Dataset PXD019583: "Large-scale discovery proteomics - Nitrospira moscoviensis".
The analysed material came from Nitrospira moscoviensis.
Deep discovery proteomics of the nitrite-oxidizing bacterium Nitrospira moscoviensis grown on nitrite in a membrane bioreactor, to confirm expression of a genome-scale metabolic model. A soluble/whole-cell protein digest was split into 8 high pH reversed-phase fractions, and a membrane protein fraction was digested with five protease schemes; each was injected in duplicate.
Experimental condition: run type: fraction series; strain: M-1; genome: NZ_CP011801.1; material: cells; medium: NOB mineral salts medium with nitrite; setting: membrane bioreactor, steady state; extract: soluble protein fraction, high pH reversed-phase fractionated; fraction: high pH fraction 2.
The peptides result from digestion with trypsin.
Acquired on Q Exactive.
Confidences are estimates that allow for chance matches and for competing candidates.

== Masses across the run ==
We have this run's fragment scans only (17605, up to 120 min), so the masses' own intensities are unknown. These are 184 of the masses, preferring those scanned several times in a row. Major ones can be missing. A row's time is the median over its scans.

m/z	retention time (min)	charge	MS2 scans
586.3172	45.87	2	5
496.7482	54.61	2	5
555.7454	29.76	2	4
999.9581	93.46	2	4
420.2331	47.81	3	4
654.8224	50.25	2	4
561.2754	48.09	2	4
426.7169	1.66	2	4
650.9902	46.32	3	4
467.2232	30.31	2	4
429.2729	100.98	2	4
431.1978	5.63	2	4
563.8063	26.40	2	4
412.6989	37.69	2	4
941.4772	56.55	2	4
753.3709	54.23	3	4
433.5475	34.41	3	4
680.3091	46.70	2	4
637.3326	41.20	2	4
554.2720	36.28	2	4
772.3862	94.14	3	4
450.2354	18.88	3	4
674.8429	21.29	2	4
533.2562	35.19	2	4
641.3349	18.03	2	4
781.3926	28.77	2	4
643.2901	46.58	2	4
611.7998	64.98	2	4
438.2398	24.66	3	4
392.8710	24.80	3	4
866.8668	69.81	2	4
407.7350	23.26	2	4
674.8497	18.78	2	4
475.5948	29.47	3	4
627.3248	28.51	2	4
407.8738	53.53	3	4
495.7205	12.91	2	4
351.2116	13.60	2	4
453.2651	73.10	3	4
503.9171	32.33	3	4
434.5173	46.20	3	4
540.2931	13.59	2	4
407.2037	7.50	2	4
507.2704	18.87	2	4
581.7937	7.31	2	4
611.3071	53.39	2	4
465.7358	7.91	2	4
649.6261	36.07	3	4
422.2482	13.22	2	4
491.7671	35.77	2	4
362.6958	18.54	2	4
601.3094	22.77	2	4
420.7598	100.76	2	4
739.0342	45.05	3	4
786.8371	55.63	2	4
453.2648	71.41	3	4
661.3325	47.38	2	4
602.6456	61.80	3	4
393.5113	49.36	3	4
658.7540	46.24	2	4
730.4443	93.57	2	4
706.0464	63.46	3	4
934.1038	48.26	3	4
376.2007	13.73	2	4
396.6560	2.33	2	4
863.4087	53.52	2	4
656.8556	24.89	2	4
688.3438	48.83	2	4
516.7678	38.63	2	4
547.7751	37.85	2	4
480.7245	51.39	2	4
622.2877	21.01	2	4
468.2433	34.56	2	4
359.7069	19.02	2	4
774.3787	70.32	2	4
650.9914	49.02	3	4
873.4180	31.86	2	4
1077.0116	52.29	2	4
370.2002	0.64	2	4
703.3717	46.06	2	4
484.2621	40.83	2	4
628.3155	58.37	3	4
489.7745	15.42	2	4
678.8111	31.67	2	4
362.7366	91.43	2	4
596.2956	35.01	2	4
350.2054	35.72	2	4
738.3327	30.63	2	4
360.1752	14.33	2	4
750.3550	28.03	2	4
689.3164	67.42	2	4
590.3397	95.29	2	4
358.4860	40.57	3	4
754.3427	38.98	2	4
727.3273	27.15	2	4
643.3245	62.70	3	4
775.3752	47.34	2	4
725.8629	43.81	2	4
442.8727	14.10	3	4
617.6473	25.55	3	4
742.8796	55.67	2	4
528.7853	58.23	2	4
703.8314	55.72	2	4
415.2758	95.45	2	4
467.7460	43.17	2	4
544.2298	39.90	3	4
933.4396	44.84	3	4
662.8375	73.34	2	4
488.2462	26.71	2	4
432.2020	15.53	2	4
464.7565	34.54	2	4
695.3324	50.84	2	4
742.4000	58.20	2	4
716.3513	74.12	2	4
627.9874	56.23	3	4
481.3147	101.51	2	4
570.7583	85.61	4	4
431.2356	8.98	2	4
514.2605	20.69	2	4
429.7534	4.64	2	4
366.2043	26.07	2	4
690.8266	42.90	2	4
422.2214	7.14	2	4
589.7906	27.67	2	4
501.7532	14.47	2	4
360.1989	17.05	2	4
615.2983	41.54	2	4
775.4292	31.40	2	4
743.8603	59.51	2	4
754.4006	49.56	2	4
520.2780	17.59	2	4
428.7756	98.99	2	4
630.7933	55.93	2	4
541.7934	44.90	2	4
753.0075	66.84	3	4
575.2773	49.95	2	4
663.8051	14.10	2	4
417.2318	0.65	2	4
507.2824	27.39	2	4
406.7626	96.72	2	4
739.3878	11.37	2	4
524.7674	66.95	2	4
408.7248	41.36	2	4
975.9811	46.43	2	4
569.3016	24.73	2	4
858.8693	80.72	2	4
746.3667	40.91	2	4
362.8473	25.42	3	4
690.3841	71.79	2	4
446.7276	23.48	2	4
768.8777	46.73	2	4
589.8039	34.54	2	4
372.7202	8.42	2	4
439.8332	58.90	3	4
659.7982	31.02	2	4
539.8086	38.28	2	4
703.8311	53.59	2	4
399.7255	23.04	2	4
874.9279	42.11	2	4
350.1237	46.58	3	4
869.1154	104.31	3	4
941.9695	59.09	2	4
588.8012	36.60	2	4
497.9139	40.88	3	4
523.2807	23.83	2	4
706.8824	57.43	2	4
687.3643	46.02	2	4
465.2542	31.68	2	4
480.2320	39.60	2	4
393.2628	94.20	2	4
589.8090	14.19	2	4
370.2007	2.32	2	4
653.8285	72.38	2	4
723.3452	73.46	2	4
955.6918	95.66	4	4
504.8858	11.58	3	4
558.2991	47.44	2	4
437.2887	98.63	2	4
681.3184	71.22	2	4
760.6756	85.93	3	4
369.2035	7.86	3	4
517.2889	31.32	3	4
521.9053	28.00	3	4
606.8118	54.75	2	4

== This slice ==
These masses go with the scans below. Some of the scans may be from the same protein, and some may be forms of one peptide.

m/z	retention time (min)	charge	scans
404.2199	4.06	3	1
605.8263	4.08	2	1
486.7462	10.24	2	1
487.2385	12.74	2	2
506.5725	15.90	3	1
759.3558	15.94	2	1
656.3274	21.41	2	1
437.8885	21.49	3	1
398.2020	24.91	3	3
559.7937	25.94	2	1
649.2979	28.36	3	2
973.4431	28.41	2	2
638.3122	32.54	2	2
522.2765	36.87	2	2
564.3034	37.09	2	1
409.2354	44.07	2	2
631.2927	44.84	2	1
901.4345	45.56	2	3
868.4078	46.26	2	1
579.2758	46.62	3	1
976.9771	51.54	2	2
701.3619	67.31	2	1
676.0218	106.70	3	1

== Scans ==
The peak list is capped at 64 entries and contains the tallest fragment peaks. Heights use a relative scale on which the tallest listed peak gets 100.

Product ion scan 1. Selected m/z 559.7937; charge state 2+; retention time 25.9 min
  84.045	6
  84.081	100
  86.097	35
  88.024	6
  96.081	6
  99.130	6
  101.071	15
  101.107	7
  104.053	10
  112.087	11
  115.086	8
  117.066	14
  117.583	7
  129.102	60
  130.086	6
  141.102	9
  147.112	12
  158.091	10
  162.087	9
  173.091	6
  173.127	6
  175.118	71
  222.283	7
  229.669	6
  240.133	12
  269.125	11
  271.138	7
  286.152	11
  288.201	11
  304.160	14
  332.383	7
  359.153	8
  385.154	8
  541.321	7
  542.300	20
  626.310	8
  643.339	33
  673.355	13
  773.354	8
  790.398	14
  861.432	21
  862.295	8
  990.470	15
Peptide matches:
- KEAFPIEER, probability 99%
What each peak is: imm(E-18) (84.045) | imm(K-17) (84.081) | imm(L/I) (86.097) | a1 (101.107) | imm(R-17) (112.087) | y1-17 (158.091) | y1 (175.118) | b2-18 (240.133) | y2-18 (286.152) | y2 (304.160) | y5-17 (626.310) | y5 (643.339) | y6 (790.398) | y7 (861.432) | y8 (990.470)

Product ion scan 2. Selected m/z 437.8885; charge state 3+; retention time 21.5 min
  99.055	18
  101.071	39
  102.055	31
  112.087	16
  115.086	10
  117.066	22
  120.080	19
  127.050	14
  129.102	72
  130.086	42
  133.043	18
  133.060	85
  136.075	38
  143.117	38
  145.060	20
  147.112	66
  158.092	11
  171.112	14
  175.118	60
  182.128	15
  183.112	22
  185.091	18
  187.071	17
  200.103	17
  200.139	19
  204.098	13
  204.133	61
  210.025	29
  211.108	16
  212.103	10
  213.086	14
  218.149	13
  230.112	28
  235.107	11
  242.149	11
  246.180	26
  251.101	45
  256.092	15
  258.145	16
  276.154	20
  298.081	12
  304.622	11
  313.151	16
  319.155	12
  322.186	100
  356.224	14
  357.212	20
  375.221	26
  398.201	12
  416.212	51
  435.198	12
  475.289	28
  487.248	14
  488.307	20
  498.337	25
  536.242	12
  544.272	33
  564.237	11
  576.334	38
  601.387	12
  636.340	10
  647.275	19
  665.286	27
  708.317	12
Peptide matches:
- DYRETATTQVK, probability 99%
What each peak is: imm(Q) (101.071) | imm(E) (102.055) | imm(R-17) (112.087) | y1-18 (129.102) | y1-17 (130.086) | imm(Y) (136.075) | y1 (147.112) | y2 (246.180) | a2 (251.101) | y3-17 (357.212) | b3 (435.198) | y4 (475.289) | a4 (536.242) | b4 (564.237) | y5 (576.334) | b5-18 (647.275) | b5 (665.286)

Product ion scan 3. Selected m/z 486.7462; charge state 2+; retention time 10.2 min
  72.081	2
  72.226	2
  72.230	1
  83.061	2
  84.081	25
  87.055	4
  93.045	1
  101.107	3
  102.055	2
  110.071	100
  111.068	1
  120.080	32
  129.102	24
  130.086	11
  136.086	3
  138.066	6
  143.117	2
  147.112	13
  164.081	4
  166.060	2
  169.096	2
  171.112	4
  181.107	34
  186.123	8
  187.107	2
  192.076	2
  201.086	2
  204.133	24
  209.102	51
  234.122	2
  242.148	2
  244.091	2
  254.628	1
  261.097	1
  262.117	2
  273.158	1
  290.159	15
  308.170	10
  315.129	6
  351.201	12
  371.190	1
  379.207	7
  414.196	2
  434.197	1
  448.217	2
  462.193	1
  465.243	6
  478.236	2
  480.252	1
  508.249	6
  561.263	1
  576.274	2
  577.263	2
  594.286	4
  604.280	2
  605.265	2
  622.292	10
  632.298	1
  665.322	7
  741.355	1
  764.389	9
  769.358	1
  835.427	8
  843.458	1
Peptide matches:
- HAVAENFGK, probability 99%
What each peak is: imm(V) (72.081) | imm(K-17) (84.081) | imm(N) (87.055) | imm(K) (101.107) | imm(E) (102.055) | imm(H) (110.071) | imm(F) (120.080) | y1-18 (129.102) | y1-17 (130.086) | int AV-28 (143.117) | y1 (147.112) | int AV (171.112) | a2 (181.107) | y2-18 (186.123) | y2-17 (187.107) | int AE (201.086) | y2 (204.133) | b2 (209.102) | int NF-28 (234.122) | int AVA (242.148) | int EN (244.091) | b5(2+) (254.628) | int NF (262.117) | b3-18 (290.159) | b3 (308.170) | int AEN (315.129) | y3 (351.201) | int AVAE (371.190) | b4 (379.207) | int VAEN (414.196) | y4-17 (448.217) | int AENF (462.193) | y4 (465.243) | parent-17(2+) (478.236) | a5 (480.252) | b5 (508.249) | y5-18 (576.274) | y5-17 (577.263) | y5 (594.286) | b6-18 (604.280) | b6-17 (605.265) | b6 (622.292) | y6 (665.322) | y7 (764.389) | b7 (769.358) | y8 (835.427)

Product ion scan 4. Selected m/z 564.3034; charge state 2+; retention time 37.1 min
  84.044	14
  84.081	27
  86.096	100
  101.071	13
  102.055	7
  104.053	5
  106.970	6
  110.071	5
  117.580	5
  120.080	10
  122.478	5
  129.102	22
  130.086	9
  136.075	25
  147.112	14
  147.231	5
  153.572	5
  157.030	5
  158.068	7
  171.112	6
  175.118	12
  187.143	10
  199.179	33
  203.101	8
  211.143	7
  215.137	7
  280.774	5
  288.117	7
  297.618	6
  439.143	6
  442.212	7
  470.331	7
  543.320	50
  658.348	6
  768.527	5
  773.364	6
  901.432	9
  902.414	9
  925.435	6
Peptide matches:
- LLQDDPALSR, probability 99%
What each peak is: imm(Q-17) (84.044) | imm(L/I) (86.096) | imm(Q) (101.071) | y1 (175.118) | a2 (199.179) | y8-18(2+) (442.212) | y5 (543.320) | y6 (658.348) | y8 (901.432)

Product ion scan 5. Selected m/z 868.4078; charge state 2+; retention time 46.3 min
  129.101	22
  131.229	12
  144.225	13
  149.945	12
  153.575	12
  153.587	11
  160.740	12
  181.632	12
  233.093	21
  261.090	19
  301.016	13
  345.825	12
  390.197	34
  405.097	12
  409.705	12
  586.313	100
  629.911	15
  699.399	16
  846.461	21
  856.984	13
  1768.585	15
Peptide matches:
- MEEDEKQFLPVGGEK, probability 90%
What each peak is: y1-18 (129.101) | a2 (233.093) | b2 (261.090) | y4 (390.197) | y6 (586.313) | y7 (699.399) | y8 (846.461)

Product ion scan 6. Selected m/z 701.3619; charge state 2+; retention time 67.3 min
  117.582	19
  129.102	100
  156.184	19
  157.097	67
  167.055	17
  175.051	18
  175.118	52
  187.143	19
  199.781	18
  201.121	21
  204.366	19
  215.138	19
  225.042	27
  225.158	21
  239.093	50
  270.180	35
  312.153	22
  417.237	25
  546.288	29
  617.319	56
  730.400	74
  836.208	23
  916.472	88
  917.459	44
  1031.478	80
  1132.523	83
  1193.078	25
Peptide matches:
- GVLTDGEIAELER, probability 99%
What each peak is: a2 (129.102) | b2 (157.097) | y1 (175.118) | int LT-28 (187.143) | int LT (215.138) | b3 (270.180) | y3 (417.237) | y4 (546.288) | y5 (617.319) | y6 (730.400) | y8 (916.472) | y9 (1031.478) | y10 (1132.523)

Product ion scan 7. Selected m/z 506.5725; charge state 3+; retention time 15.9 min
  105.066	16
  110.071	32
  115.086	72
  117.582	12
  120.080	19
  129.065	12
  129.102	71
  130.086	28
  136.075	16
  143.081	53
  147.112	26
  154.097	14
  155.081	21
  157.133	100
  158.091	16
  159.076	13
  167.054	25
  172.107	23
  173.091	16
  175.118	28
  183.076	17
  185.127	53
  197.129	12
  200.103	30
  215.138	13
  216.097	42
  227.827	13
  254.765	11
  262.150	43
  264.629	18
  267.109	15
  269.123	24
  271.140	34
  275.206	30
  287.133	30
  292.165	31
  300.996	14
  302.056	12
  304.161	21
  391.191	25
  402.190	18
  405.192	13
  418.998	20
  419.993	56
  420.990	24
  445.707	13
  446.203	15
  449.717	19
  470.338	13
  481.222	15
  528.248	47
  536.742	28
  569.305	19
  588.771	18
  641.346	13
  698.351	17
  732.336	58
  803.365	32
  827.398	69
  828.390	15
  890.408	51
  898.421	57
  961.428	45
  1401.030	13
Peptide matches:
- AAQASQASAGFHESR, probability 99%
What each peak is: imm(H) (110.071) | a2 (115.086) | imm(F) (120.080) | b2 (143.081) | y1-17 (158.091) | y1 (175.118) | int SAG (216.097) | y2 (262.150) | y4(2+) (264.629) | int QAS-18 (269.123) | b3 (271.140) | int QAS (287.133) | y3 (391.191) | y7(2+) (402.190) | y8(2+) (445.707) | y9(2+) (481.222) | y4 (528.248) | y10-17(2+) (536.742) | y11(2+) (588.771) | y6 (732.336) | y7 (803.365) | y8 (890.408)

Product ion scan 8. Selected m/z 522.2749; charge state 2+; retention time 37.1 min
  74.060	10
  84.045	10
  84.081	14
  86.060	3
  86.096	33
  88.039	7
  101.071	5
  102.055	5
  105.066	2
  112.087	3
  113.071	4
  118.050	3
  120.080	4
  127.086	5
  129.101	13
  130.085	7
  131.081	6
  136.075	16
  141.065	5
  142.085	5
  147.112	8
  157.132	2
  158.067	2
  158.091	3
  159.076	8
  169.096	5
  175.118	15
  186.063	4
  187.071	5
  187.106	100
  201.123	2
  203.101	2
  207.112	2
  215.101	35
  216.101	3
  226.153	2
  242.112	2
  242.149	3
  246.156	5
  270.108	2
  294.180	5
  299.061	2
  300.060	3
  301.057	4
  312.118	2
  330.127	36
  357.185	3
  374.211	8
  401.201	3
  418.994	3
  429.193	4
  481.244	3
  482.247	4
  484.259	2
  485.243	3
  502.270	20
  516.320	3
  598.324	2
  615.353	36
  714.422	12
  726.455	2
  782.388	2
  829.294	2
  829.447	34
Peptide matches:
- DVDVLQQAR, probability 99%
What each peak is: imm(Q-17) (84.045) | imm(L/I) (86.096) | a1 (88.039) | imm(Q) (101.071) | imm(R-17) (112.087) | y1-17 (158.091) | y1 (175.118) | a2 (187.106) | b2 (215.101) | int LQ (242.149) | y2 (246.156) | b3-18 (312.118) | b3 (330.127) | y3-17 (357.185) | y3 (374.211) | a4 (401.201) | b4 (429.193) | y4-18 (484.259) | y4-17 (485.243) | y4 (502.270) | y5-17 (598.324) | y5 (615.353) | y6 (714.422) | y7 (829.447)

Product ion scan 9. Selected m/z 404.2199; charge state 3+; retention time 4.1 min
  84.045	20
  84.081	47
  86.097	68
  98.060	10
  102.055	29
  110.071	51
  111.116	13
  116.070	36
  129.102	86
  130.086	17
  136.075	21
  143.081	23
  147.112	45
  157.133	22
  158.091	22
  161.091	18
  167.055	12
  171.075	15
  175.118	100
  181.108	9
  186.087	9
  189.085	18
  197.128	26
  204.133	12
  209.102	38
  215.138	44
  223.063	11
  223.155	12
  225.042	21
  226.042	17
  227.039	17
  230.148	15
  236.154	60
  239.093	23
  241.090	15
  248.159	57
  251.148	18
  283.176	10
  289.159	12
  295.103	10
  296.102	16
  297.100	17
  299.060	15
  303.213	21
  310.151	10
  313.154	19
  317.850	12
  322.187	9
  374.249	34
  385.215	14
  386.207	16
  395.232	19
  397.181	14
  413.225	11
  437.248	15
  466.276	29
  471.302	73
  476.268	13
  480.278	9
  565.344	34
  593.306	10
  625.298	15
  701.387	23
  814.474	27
Peptide matches:
- STAHLTEPAKR, probability 99%
What each peak is: imm(E-18) (84.045) | imm(K-17) (84.081) | imm(L/I) (86.097) | imm(E) (102.055) | imm(H) (110.071) | y1-17 (158.091) | a2 (161.091) | b2-18 (171.075) | y1 (175.118) | b2 (189.085) | y4(2+) (236.154) | y2 (303.213) | int TAH (310.151) | y8(3+) (317.850) | int AHL (322.187) | y3 (374.249) | b4 (397.181) | y4 (471.302) | y8(2+) (476.268) | b6-18 (593.306) | y6 (701.387) | y7 (814.474)

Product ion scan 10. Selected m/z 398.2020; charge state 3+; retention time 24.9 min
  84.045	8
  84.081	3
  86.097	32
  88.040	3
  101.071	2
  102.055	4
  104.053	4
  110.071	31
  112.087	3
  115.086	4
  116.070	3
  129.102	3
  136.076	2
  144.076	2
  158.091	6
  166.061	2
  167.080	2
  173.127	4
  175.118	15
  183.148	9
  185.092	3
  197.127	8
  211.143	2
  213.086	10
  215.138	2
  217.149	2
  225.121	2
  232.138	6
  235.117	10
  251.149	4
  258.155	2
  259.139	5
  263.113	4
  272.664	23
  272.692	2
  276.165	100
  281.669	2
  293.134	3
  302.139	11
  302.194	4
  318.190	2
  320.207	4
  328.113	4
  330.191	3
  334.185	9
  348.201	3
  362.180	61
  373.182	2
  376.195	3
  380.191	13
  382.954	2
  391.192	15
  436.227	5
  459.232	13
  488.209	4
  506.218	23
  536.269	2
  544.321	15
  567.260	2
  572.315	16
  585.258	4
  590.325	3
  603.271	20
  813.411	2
Peptide matches:
- ELHPLPDDTR, probability 99%
What each peak is: imm(E-18) (84.045) | imm(L/I) (86.097) | imm(D) (88.040) | a1 (102.055) | imm(H) (110.071) | imm(R-17) (112.087) | y1-17 (158.091) | y1 (175.118) | int PL-28 (183.148) | int PD-28 (185.092) | int PL (211.143) | int PD (213.086) | a2 (215.138) | b2-18 (225.121) | int HP (235.117) | int LH (251.149) | y2-18 (258.155) | y2-17 (259.139) | y2 (276.165) | y5-18(2+) (293.134) | y5(2+) (302.139) | int PDD (328.113) | int LHP (348.201) | b3-18 (362.180) | y3-18 (373.182) | b3 (380.191) | y3 (391.192) | b4-18 (459.232) | y4-18 (488.209) | y4 (506.218) | b5-18 (572.315) | y5-18 (585.258) | b5 (590.325) | y5 (603.271) | y7 (813.411)

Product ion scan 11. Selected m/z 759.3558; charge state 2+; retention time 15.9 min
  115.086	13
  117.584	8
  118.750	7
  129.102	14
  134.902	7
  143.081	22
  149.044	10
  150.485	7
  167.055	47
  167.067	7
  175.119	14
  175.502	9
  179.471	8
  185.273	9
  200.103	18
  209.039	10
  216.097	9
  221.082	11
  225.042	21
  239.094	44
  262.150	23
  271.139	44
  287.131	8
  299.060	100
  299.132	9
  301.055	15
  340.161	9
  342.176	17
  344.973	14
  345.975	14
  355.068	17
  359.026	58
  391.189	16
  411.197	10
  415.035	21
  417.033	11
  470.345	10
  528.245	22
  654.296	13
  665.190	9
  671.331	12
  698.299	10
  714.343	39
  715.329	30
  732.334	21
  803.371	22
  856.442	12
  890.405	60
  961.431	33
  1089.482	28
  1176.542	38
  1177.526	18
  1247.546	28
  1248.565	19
Same neutral mass as scan 7, at another charge and at about the same time. Shared peaks include that scan's b3, y1, y2, y3, y4, y6, y7 and y8.
Peptide matches:
- AAQASQASAGFHESR, probability 99%
What each peak is: a2 (115.086) | b2 (143.081) | y1 (175.119) | int SAG (216.097) | y2 (262.150) | b3 (271.139) | int QAS (287.131) | b4 (342.176) | y3 (391.189) | b5-18 (411.197) | y4 (528.245) | b8-17 (698.299) | y6-18 (714.343) | b8 (715.329) | y6 (732.334) | y7 (803.371) | y8 (890.405) | y9 (961.431) | y10 (1089.482) | y11 (1176.542) | y12 (1247.546)

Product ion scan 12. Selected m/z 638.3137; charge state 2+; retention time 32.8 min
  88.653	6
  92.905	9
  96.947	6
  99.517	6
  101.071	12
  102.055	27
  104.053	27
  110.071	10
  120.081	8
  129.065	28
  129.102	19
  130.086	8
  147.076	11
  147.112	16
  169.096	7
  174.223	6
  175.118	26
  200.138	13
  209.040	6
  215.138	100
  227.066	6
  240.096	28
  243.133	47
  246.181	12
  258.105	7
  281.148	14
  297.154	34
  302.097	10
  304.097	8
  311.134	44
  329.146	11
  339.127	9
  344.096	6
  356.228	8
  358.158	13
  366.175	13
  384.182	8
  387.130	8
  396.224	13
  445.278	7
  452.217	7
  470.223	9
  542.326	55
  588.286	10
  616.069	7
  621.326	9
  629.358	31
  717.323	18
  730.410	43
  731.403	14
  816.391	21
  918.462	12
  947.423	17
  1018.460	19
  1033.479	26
Peptide matches:
- LEDGMTSPAQVK, probability 99%
What each peak is: imm(Q) (101.071) | imm(E) (102.055) | imm(M) (104.053) | y1-18 (129.102) | y1-17 (130.086) | y1 (147.112) | int PA (169.096) | a2 (215.138) | b2 (243.133) | y2 (246.181) | int PAQ (297.154) | int EDG (302.097) | int DGM (304.097) | y3-18 (356.228) | b3 (358.158) | int PAQV (396.224) | y4 (445.278) | y5 (542.326) | y6 (629.358) | y7 (730.410) | y9 (918.462) | y10 (1033.479)
Probable co-eluting peptide: EQAMVEEFHR, 2+, precursor 638.29. Ions: y1 (175.118) | b2 (258.105) | b3 (329.146) | y4 (588.286) | y5 (717.323) | y6 (816.391)

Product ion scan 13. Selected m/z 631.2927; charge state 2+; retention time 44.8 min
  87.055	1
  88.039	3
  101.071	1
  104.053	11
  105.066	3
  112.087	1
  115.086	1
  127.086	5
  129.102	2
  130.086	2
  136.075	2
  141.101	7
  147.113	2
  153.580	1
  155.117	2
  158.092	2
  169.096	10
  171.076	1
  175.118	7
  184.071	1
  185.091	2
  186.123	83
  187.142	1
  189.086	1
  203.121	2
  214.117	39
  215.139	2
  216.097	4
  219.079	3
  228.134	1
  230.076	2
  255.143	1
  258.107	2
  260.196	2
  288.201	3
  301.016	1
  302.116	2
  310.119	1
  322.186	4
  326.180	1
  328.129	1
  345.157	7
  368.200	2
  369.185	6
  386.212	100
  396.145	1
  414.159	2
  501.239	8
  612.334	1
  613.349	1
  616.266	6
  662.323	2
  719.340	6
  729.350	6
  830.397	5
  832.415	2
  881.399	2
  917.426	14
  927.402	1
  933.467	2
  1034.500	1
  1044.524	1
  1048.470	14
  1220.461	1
Peptide matches:
- NVMSTLDDPGGR, probability 99%
What each peak is: a1 (87.055) | imm(D) (88.039) | imm(M) (104.053) | imm(R-17) (112.087) | y1-17 (158.092) | int ST-18 (171.076) | y1 (175.118) | a2 (186.123) | int TL-28 (187.142) | int ST (189.086) | b2 (214.117) | int TL (215.139) | int MS (219.079) | b3-17 (328.129) | b3 (345.157) | y4-18 (368.200) | y4-17 (369.185) | y4 (386.212) | y5 (501.239) | y6 (616.266) | y7 (729.350) | y8 (830.397) | y9 (917.426) | y10 (1048.470)

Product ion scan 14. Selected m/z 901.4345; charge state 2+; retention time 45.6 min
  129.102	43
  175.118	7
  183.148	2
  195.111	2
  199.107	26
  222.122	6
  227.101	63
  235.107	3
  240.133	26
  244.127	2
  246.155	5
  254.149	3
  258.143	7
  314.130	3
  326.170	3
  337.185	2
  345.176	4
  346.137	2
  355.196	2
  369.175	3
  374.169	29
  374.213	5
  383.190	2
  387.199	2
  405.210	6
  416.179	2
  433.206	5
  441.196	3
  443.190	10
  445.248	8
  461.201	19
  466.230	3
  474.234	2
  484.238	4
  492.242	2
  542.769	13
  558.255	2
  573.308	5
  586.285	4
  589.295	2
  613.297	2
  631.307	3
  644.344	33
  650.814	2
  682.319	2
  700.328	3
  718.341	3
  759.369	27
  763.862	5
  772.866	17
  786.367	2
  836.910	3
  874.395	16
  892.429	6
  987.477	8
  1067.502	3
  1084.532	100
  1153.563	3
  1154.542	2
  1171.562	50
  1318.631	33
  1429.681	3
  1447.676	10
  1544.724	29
Peptide matches:
- EKPEFSPLDDAQAQAR, probability 99%
What each peak is: y1 (175.118) | int PE-28 (199.107) | int PE (227.101) | int FS (235.107) | b2-18 (240.133) | y2 (246.155) | b2 (258.143) | int PLD (326.170) | b3-18 (337.185) | b3 (355.196) | int PEF (374.169) | y3 (374.213) | int PLDD (441.196) | y4 (445.248) | int PEFS (461.201) | b4-18 (466.230) | b4 (484.238) | y10(2+) (542.769) | int PEFSP (558.255) | y5 (573.308) | y11(2+) (586.285) | b5-18 (613.297) | b5 (631.307) | y6 (644.344) | y12-18(2+) (650.814) | b6-18 (700.328) | b6 (718.341) | y7 (759.369) | y14-18(2+) (763.862) | y14(2+) (772.866) | y15(2+) (836.910) | y8 (874.395) | parent-18(2+) (892.429) | y9 (987.477) | y10-17 (1067.502) | y10 (1084.532) | y11-18 (1153.563) | y11-17 (1154.542) | y11 (1171.562) | y12 (1318.631) | y13 (1447.676) | y14 (1544.724)

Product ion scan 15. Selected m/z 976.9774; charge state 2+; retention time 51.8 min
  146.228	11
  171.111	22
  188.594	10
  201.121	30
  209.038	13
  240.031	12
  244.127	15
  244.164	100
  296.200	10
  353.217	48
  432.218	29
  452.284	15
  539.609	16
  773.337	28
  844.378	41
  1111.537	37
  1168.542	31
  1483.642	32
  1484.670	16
Peptide matches:
- AVVTVADEGPGIAPEDQER, probability 90%
What each peak is: b2 (171.111) | int VT (201.121) | b4-18 (353.217) | y3 (432.218) | b5-18 (452.284) | y6 (773.337) | y7 (844.378) | y10 (1111.537) | y11 (1168.542) | y14 (1483.642)

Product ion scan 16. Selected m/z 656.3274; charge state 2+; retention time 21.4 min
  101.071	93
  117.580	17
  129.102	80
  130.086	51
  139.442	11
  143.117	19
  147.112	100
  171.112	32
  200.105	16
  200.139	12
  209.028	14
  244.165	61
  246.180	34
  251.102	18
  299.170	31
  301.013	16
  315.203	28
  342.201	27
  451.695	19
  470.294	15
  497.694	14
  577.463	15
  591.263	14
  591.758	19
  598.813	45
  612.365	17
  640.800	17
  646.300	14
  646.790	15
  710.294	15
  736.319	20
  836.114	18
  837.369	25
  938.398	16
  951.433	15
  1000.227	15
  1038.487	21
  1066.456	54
Peptide matches:
- DYRETATTQVK, probability 99%
What each peak is: imm(Q) (101.071) | y1-18 (129.102) | y1-17 (130.086) | y1 (147.112) | y2 (246.180) | a2 (251.102) | y10(2+) (598.813) | b6 (736.319) | b7 (837.369)

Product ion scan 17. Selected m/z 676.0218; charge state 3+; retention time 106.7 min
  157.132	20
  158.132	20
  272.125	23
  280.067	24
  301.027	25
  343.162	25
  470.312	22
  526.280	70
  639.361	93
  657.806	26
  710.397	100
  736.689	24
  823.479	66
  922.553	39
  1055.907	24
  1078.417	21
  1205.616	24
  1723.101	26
Peptide matches:
- VGDVAYWGAGQVLAIFFGR, probability 90%
What each peak is: b3 (272.125) | int GDVA (343.162) | y4 (526.280) | y5 (639.361) | y6 (710.397) | y7 (823.479) | y8 (922.553)

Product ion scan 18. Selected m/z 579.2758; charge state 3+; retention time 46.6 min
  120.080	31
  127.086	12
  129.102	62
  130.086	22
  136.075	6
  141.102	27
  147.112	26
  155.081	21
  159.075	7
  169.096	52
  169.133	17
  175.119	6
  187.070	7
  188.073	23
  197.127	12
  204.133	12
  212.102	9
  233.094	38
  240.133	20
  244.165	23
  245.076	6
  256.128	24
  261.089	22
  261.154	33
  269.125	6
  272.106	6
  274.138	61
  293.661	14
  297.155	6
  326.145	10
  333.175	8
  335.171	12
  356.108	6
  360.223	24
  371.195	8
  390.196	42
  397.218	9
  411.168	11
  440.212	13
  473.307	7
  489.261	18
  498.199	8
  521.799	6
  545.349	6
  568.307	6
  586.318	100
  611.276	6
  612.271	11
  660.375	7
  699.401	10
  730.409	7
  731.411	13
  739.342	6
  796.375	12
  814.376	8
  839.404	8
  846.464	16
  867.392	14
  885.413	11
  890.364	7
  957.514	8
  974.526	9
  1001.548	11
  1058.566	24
The same neutral mass as scan 5, at another charge and at about the same time. The peaks in common include scan 5's b2, y4, y6, y7 and y8.
Peptide matches:
- MEEDEKQFLPVGGEK, probability 99%
What each peak is: imm(F) (120.080) | y1-18 (129.102) | y1-17 (130.086) | y1 (147.112) | a2 (233.094) | b2 (261.089) | y6(2+) (293.661) | y3 (333.175) | y4 (390.196) | int PVGGE (440.212) | y5 (489.261) | y6-18 (568.307) | y6 (586.318) | y7 (699.401) | y8 (846.464) | y9 (974.526)
Probable co-eluting peptide: QPAMSLEGAPAS, 2+, precursor 579.77. Ions: y3 (274.138) | b3 (297.155) | b8 (814.376) | b9 (885.413)

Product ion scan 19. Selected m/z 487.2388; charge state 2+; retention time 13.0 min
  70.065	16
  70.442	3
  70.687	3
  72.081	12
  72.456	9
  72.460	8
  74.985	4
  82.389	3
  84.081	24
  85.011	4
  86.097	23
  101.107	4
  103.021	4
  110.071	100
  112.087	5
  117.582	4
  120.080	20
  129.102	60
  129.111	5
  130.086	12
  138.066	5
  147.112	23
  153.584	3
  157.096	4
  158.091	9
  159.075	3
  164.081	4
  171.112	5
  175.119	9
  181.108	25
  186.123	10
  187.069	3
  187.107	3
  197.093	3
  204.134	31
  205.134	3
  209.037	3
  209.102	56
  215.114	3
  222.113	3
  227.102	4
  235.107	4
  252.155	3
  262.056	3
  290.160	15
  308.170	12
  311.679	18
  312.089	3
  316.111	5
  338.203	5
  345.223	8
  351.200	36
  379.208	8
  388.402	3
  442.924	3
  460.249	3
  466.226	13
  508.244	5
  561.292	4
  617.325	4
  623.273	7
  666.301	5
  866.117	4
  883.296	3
Against scan 3, the neutral mass is about 0.99 Da heavier. Shared peaks include scan 3's b2, b3, b4, b5, y1, y2 and y3. Moved by the same mass: scan 3's b6 to 623.273, y4 to 466.226, y6 to 666.301.
Peptide matches:
- HAVAEN[Deamidated]FGK, probability 99%
What each peak is: imm(V) (72.081) | imm(K-17) (84.081) | imm(K) (101.107) | imm(H) (110.071) | imm(F) (120.080) | y1-18 (129.102) | y1-17 (130.086) | y1 (147.112) | int AV (171.112) | a2 (181.108) | y2-18 (186.123) | y2-17 (187.107) | y2 (204.134) | b2 (209.102) | b3-18 (290.160) | b3 (308.170) | int AEN[Deamidated] (316.111) | y3 (351.200) | b4 (379.208) | y4 (466.226) | b5 (508.244) | b6 (623.273) | y6 (666.301)

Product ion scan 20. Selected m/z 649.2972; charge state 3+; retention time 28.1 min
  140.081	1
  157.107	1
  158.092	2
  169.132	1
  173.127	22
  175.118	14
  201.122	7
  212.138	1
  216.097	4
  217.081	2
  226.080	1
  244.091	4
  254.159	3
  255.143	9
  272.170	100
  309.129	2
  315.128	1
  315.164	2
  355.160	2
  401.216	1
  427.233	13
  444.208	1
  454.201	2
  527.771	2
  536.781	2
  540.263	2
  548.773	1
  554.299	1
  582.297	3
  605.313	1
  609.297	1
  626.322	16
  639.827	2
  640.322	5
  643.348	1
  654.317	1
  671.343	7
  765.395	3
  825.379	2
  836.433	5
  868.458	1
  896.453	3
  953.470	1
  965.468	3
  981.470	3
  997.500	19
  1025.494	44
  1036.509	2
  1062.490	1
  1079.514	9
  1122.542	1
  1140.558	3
Peptide matches:
- NGHKPAPVSTTFTDGDSQS, probability 60%
What each peak is: y2-18 (216.097) | y2-17 (217.081) | b3 (309.129) | b8(2+) (401.216) | b11-18(2+) (536.781) | b6 (605.313)

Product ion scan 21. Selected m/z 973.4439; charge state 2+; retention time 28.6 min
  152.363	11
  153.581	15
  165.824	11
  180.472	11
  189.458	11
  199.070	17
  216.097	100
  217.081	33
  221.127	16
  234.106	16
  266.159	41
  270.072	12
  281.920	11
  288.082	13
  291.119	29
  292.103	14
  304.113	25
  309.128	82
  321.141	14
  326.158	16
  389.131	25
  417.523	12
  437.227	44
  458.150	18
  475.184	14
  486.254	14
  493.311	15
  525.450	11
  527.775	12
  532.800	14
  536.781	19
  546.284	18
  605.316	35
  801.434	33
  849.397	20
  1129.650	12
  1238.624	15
Peptide matches:
- NGHKPAPVSTTFTDGDSQS, probability 90%
What each peak is: y2-18 (216.097) | y2-17 (217.081) | y2 (234.106) | int HK (266.159) | int DGD (288.082) | b3-18 (291.119) | b3-17 (292.103) | y3-17 (304.113) | b3 (309.128) | y3 (321.141) | int TDGD (389.131) | b4 (437.227) | y5-18 (475.184) | b10-18(2+) (486.254) | b11-18(2+) (536.781) | b6 (605.316) | b8 (801.434)

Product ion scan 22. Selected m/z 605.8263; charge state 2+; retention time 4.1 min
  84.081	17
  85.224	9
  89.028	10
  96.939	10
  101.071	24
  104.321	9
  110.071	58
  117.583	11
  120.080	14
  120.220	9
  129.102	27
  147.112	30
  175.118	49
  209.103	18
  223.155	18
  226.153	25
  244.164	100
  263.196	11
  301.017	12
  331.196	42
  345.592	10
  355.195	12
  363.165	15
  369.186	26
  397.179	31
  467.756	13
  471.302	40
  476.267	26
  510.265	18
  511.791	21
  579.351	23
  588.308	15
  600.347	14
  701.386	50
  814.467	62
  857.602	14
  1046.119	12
The same neutral mass as scan 9, in a different charge state and at about the same time. Recurring here: that scan's b4, y1, y4, y6, y7 and y8(2+).
Peptide matches:
- STAHLTEPAKR, probability 99%
What each peak is: imm(K-17) (84.081) | imm(H) (110.071) | y1 (175.118) | int AH (209.103) | a4 (369.186) | b4 (397.179) | y8-17(2+) (467.756) | y4 (471.302) | y8(2+) (476.267) | b5 (510.265) | y9(2+) (511.791) | y5 (600.347) | y6 (701.386) | y7 (814.467)

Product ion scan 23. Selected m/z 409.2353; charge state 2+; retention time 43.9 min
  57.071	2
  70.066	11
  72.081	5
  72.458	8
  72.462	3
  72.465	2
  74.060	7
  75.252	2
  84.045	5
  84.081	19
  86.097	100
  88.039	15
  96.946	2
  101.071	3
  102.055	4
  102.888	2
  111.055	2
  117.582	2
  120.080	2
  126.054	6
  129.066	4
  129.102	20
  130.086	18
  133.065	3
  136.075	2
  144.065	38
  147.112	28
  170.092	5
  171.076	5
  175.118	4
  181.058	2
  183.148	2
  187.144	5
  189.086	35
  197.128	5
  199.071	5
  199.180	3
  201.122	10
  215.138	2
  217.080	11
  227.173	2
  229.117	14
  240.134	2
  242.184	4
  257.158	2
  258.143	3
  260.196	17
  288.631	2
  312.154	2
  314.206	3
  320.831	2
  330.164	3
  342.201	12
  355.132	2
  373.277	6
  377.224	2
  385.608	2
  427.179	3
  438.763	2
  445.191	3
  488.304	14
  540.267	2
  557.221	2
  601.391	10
Peptide matches:
- DTLDIIK, probability 99%
What each peak is: imm(T) (74.060) | imm(K-17) (84.081) | imm(L/I) (86.097) | a1 (88.039) | y1-18 (129.102) | y1-17 (130.086) | y1 (147.112) | int TL-28 (187.144) | a2 (189.086) | int TL-18 (197.128) | b2-18 (199.071) | int II-28 (199.180) | int LD-28 (201.122) | int TL (215.138) | b2 (217.080) | int II (227.173) | int LD (229.117) | y2-18 (242.184) | y2 (260.196) | b3-18 (312.154) | b3 (330.164) | int LDI (342.201) | y3 (373.277) | b4-18 (427.179) | b4 (445.191) | y4 (488.304) | b5-18 (540.267) | y5 (601.391)

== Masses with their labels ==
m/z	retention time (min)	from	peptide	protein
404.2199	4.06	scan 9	STAHLTEPAKR	Cyclophilin TM1367-like domain-containing protein (A0A0K2GAA9)
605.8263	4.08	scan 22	STAHLTEPAKR	Cyclophilin TM1367-like domain-containing protein (A0A0K2GAA9)
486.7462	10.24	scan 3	HAVAENFGK	Uncharacterized protein (A0A0K2GK18)
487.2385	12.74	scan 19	HAVAEN[Deamidated]FGK	Uncharacterized protein (A0A0K2GK18)
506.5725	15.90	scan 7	AAQASQASAGFHESR	pepM
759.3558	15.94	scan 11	AAQASQASAGFHESR	pepM
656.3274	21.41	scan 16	DYRETATTQVK	Cyclophilin TM1367-like domain-containing protein (A0A0K2GAA9)
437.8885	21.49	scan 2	DYRETATTQVK	Cyclophilin TM1367-like domain-containing protein (A0A0K2GAA9)
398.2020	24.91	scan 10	ELHPLPDDTR	dat
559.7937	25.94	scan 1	KEAFPIEER	dat
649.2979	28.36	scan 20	NGHKPAPVSTTFTDGDSQS (uncertain)	Uncharacterized protein (A0A0K2GK18), if the peptide is right
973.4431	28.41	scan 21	NGHKPAPVSTTFTDGDSQS	Uncharacterized protein (A0A0K2GK18)
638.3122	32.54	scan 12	LEDGMTSPAQVK	rluB
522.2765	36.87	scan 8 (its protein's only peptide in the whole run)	DVDVLQQAR	recG (rests on one peptide)
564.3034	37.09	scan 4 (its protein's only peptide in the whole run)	LLQDDPALSR	hrpB (rests on one peptide)
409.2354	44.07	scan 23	DTLDIIK	pepM
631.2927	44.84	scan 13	NVMSTLDDPGGR	rluB
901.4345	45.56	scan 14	EKPEFSPLDDAQAQAR	Uncharacterized protein (A0A0K2GK18)
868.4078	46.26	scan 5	MEEDEKQFLPVGGEK	pepM
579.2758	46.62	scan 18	MEEDEKQFLPVGGEK	pepM
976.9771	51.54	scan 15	AVVTVADEGPGIAPEDQER	histidine kinase (A0A0K2G9B4)
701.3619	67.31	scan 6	GVLTDGEIAELER	rluB
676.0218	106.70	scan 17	VGDVAYWGAGQVLAIFFGR	Cyclophilin TM1367-like domain-containing protein (A0A0K2GAA9)

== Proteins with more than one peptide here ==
- Scans 1 and 10: 2 peptides of D-alanine aminotransferase (dat, A0A0K2GIU1). These scans cover residues 127-136 and 226-234 of its 288 residues.
- Scans 2, 9, 16, 17 and 22: 3 peptides of Cyclophilin TM1367-like domain-containing protein (NITMOv2_1453, A0A0K2GAA9). These scans cover residues 2-12 and 61-90 of its 132 residues.
- Scans 3, 14, 19 and 21: 3 peptides of Uncharacterized protein (NITMOv2_4574, A0A0K2GK18). These scans cover residues 124-139, 190-198 and 227-245 of its 245 residues. Scan 20 may belong here too.
- Scans 5, 7, 11, 18 and 23: 3 peptides of Phosphoenolpyruvate mutase (pepM, A0A0K2G853). These scans cover residues 248-254, 281-295 and 497-511 of its 559 residues.
- Scans 6, 12 and 13: 3 peptides of Pseudouridine synthase (rluB, A0A0K2G9Z3). These scans cover residues 73-84, 141-153 and 157-168 of its 281 residues.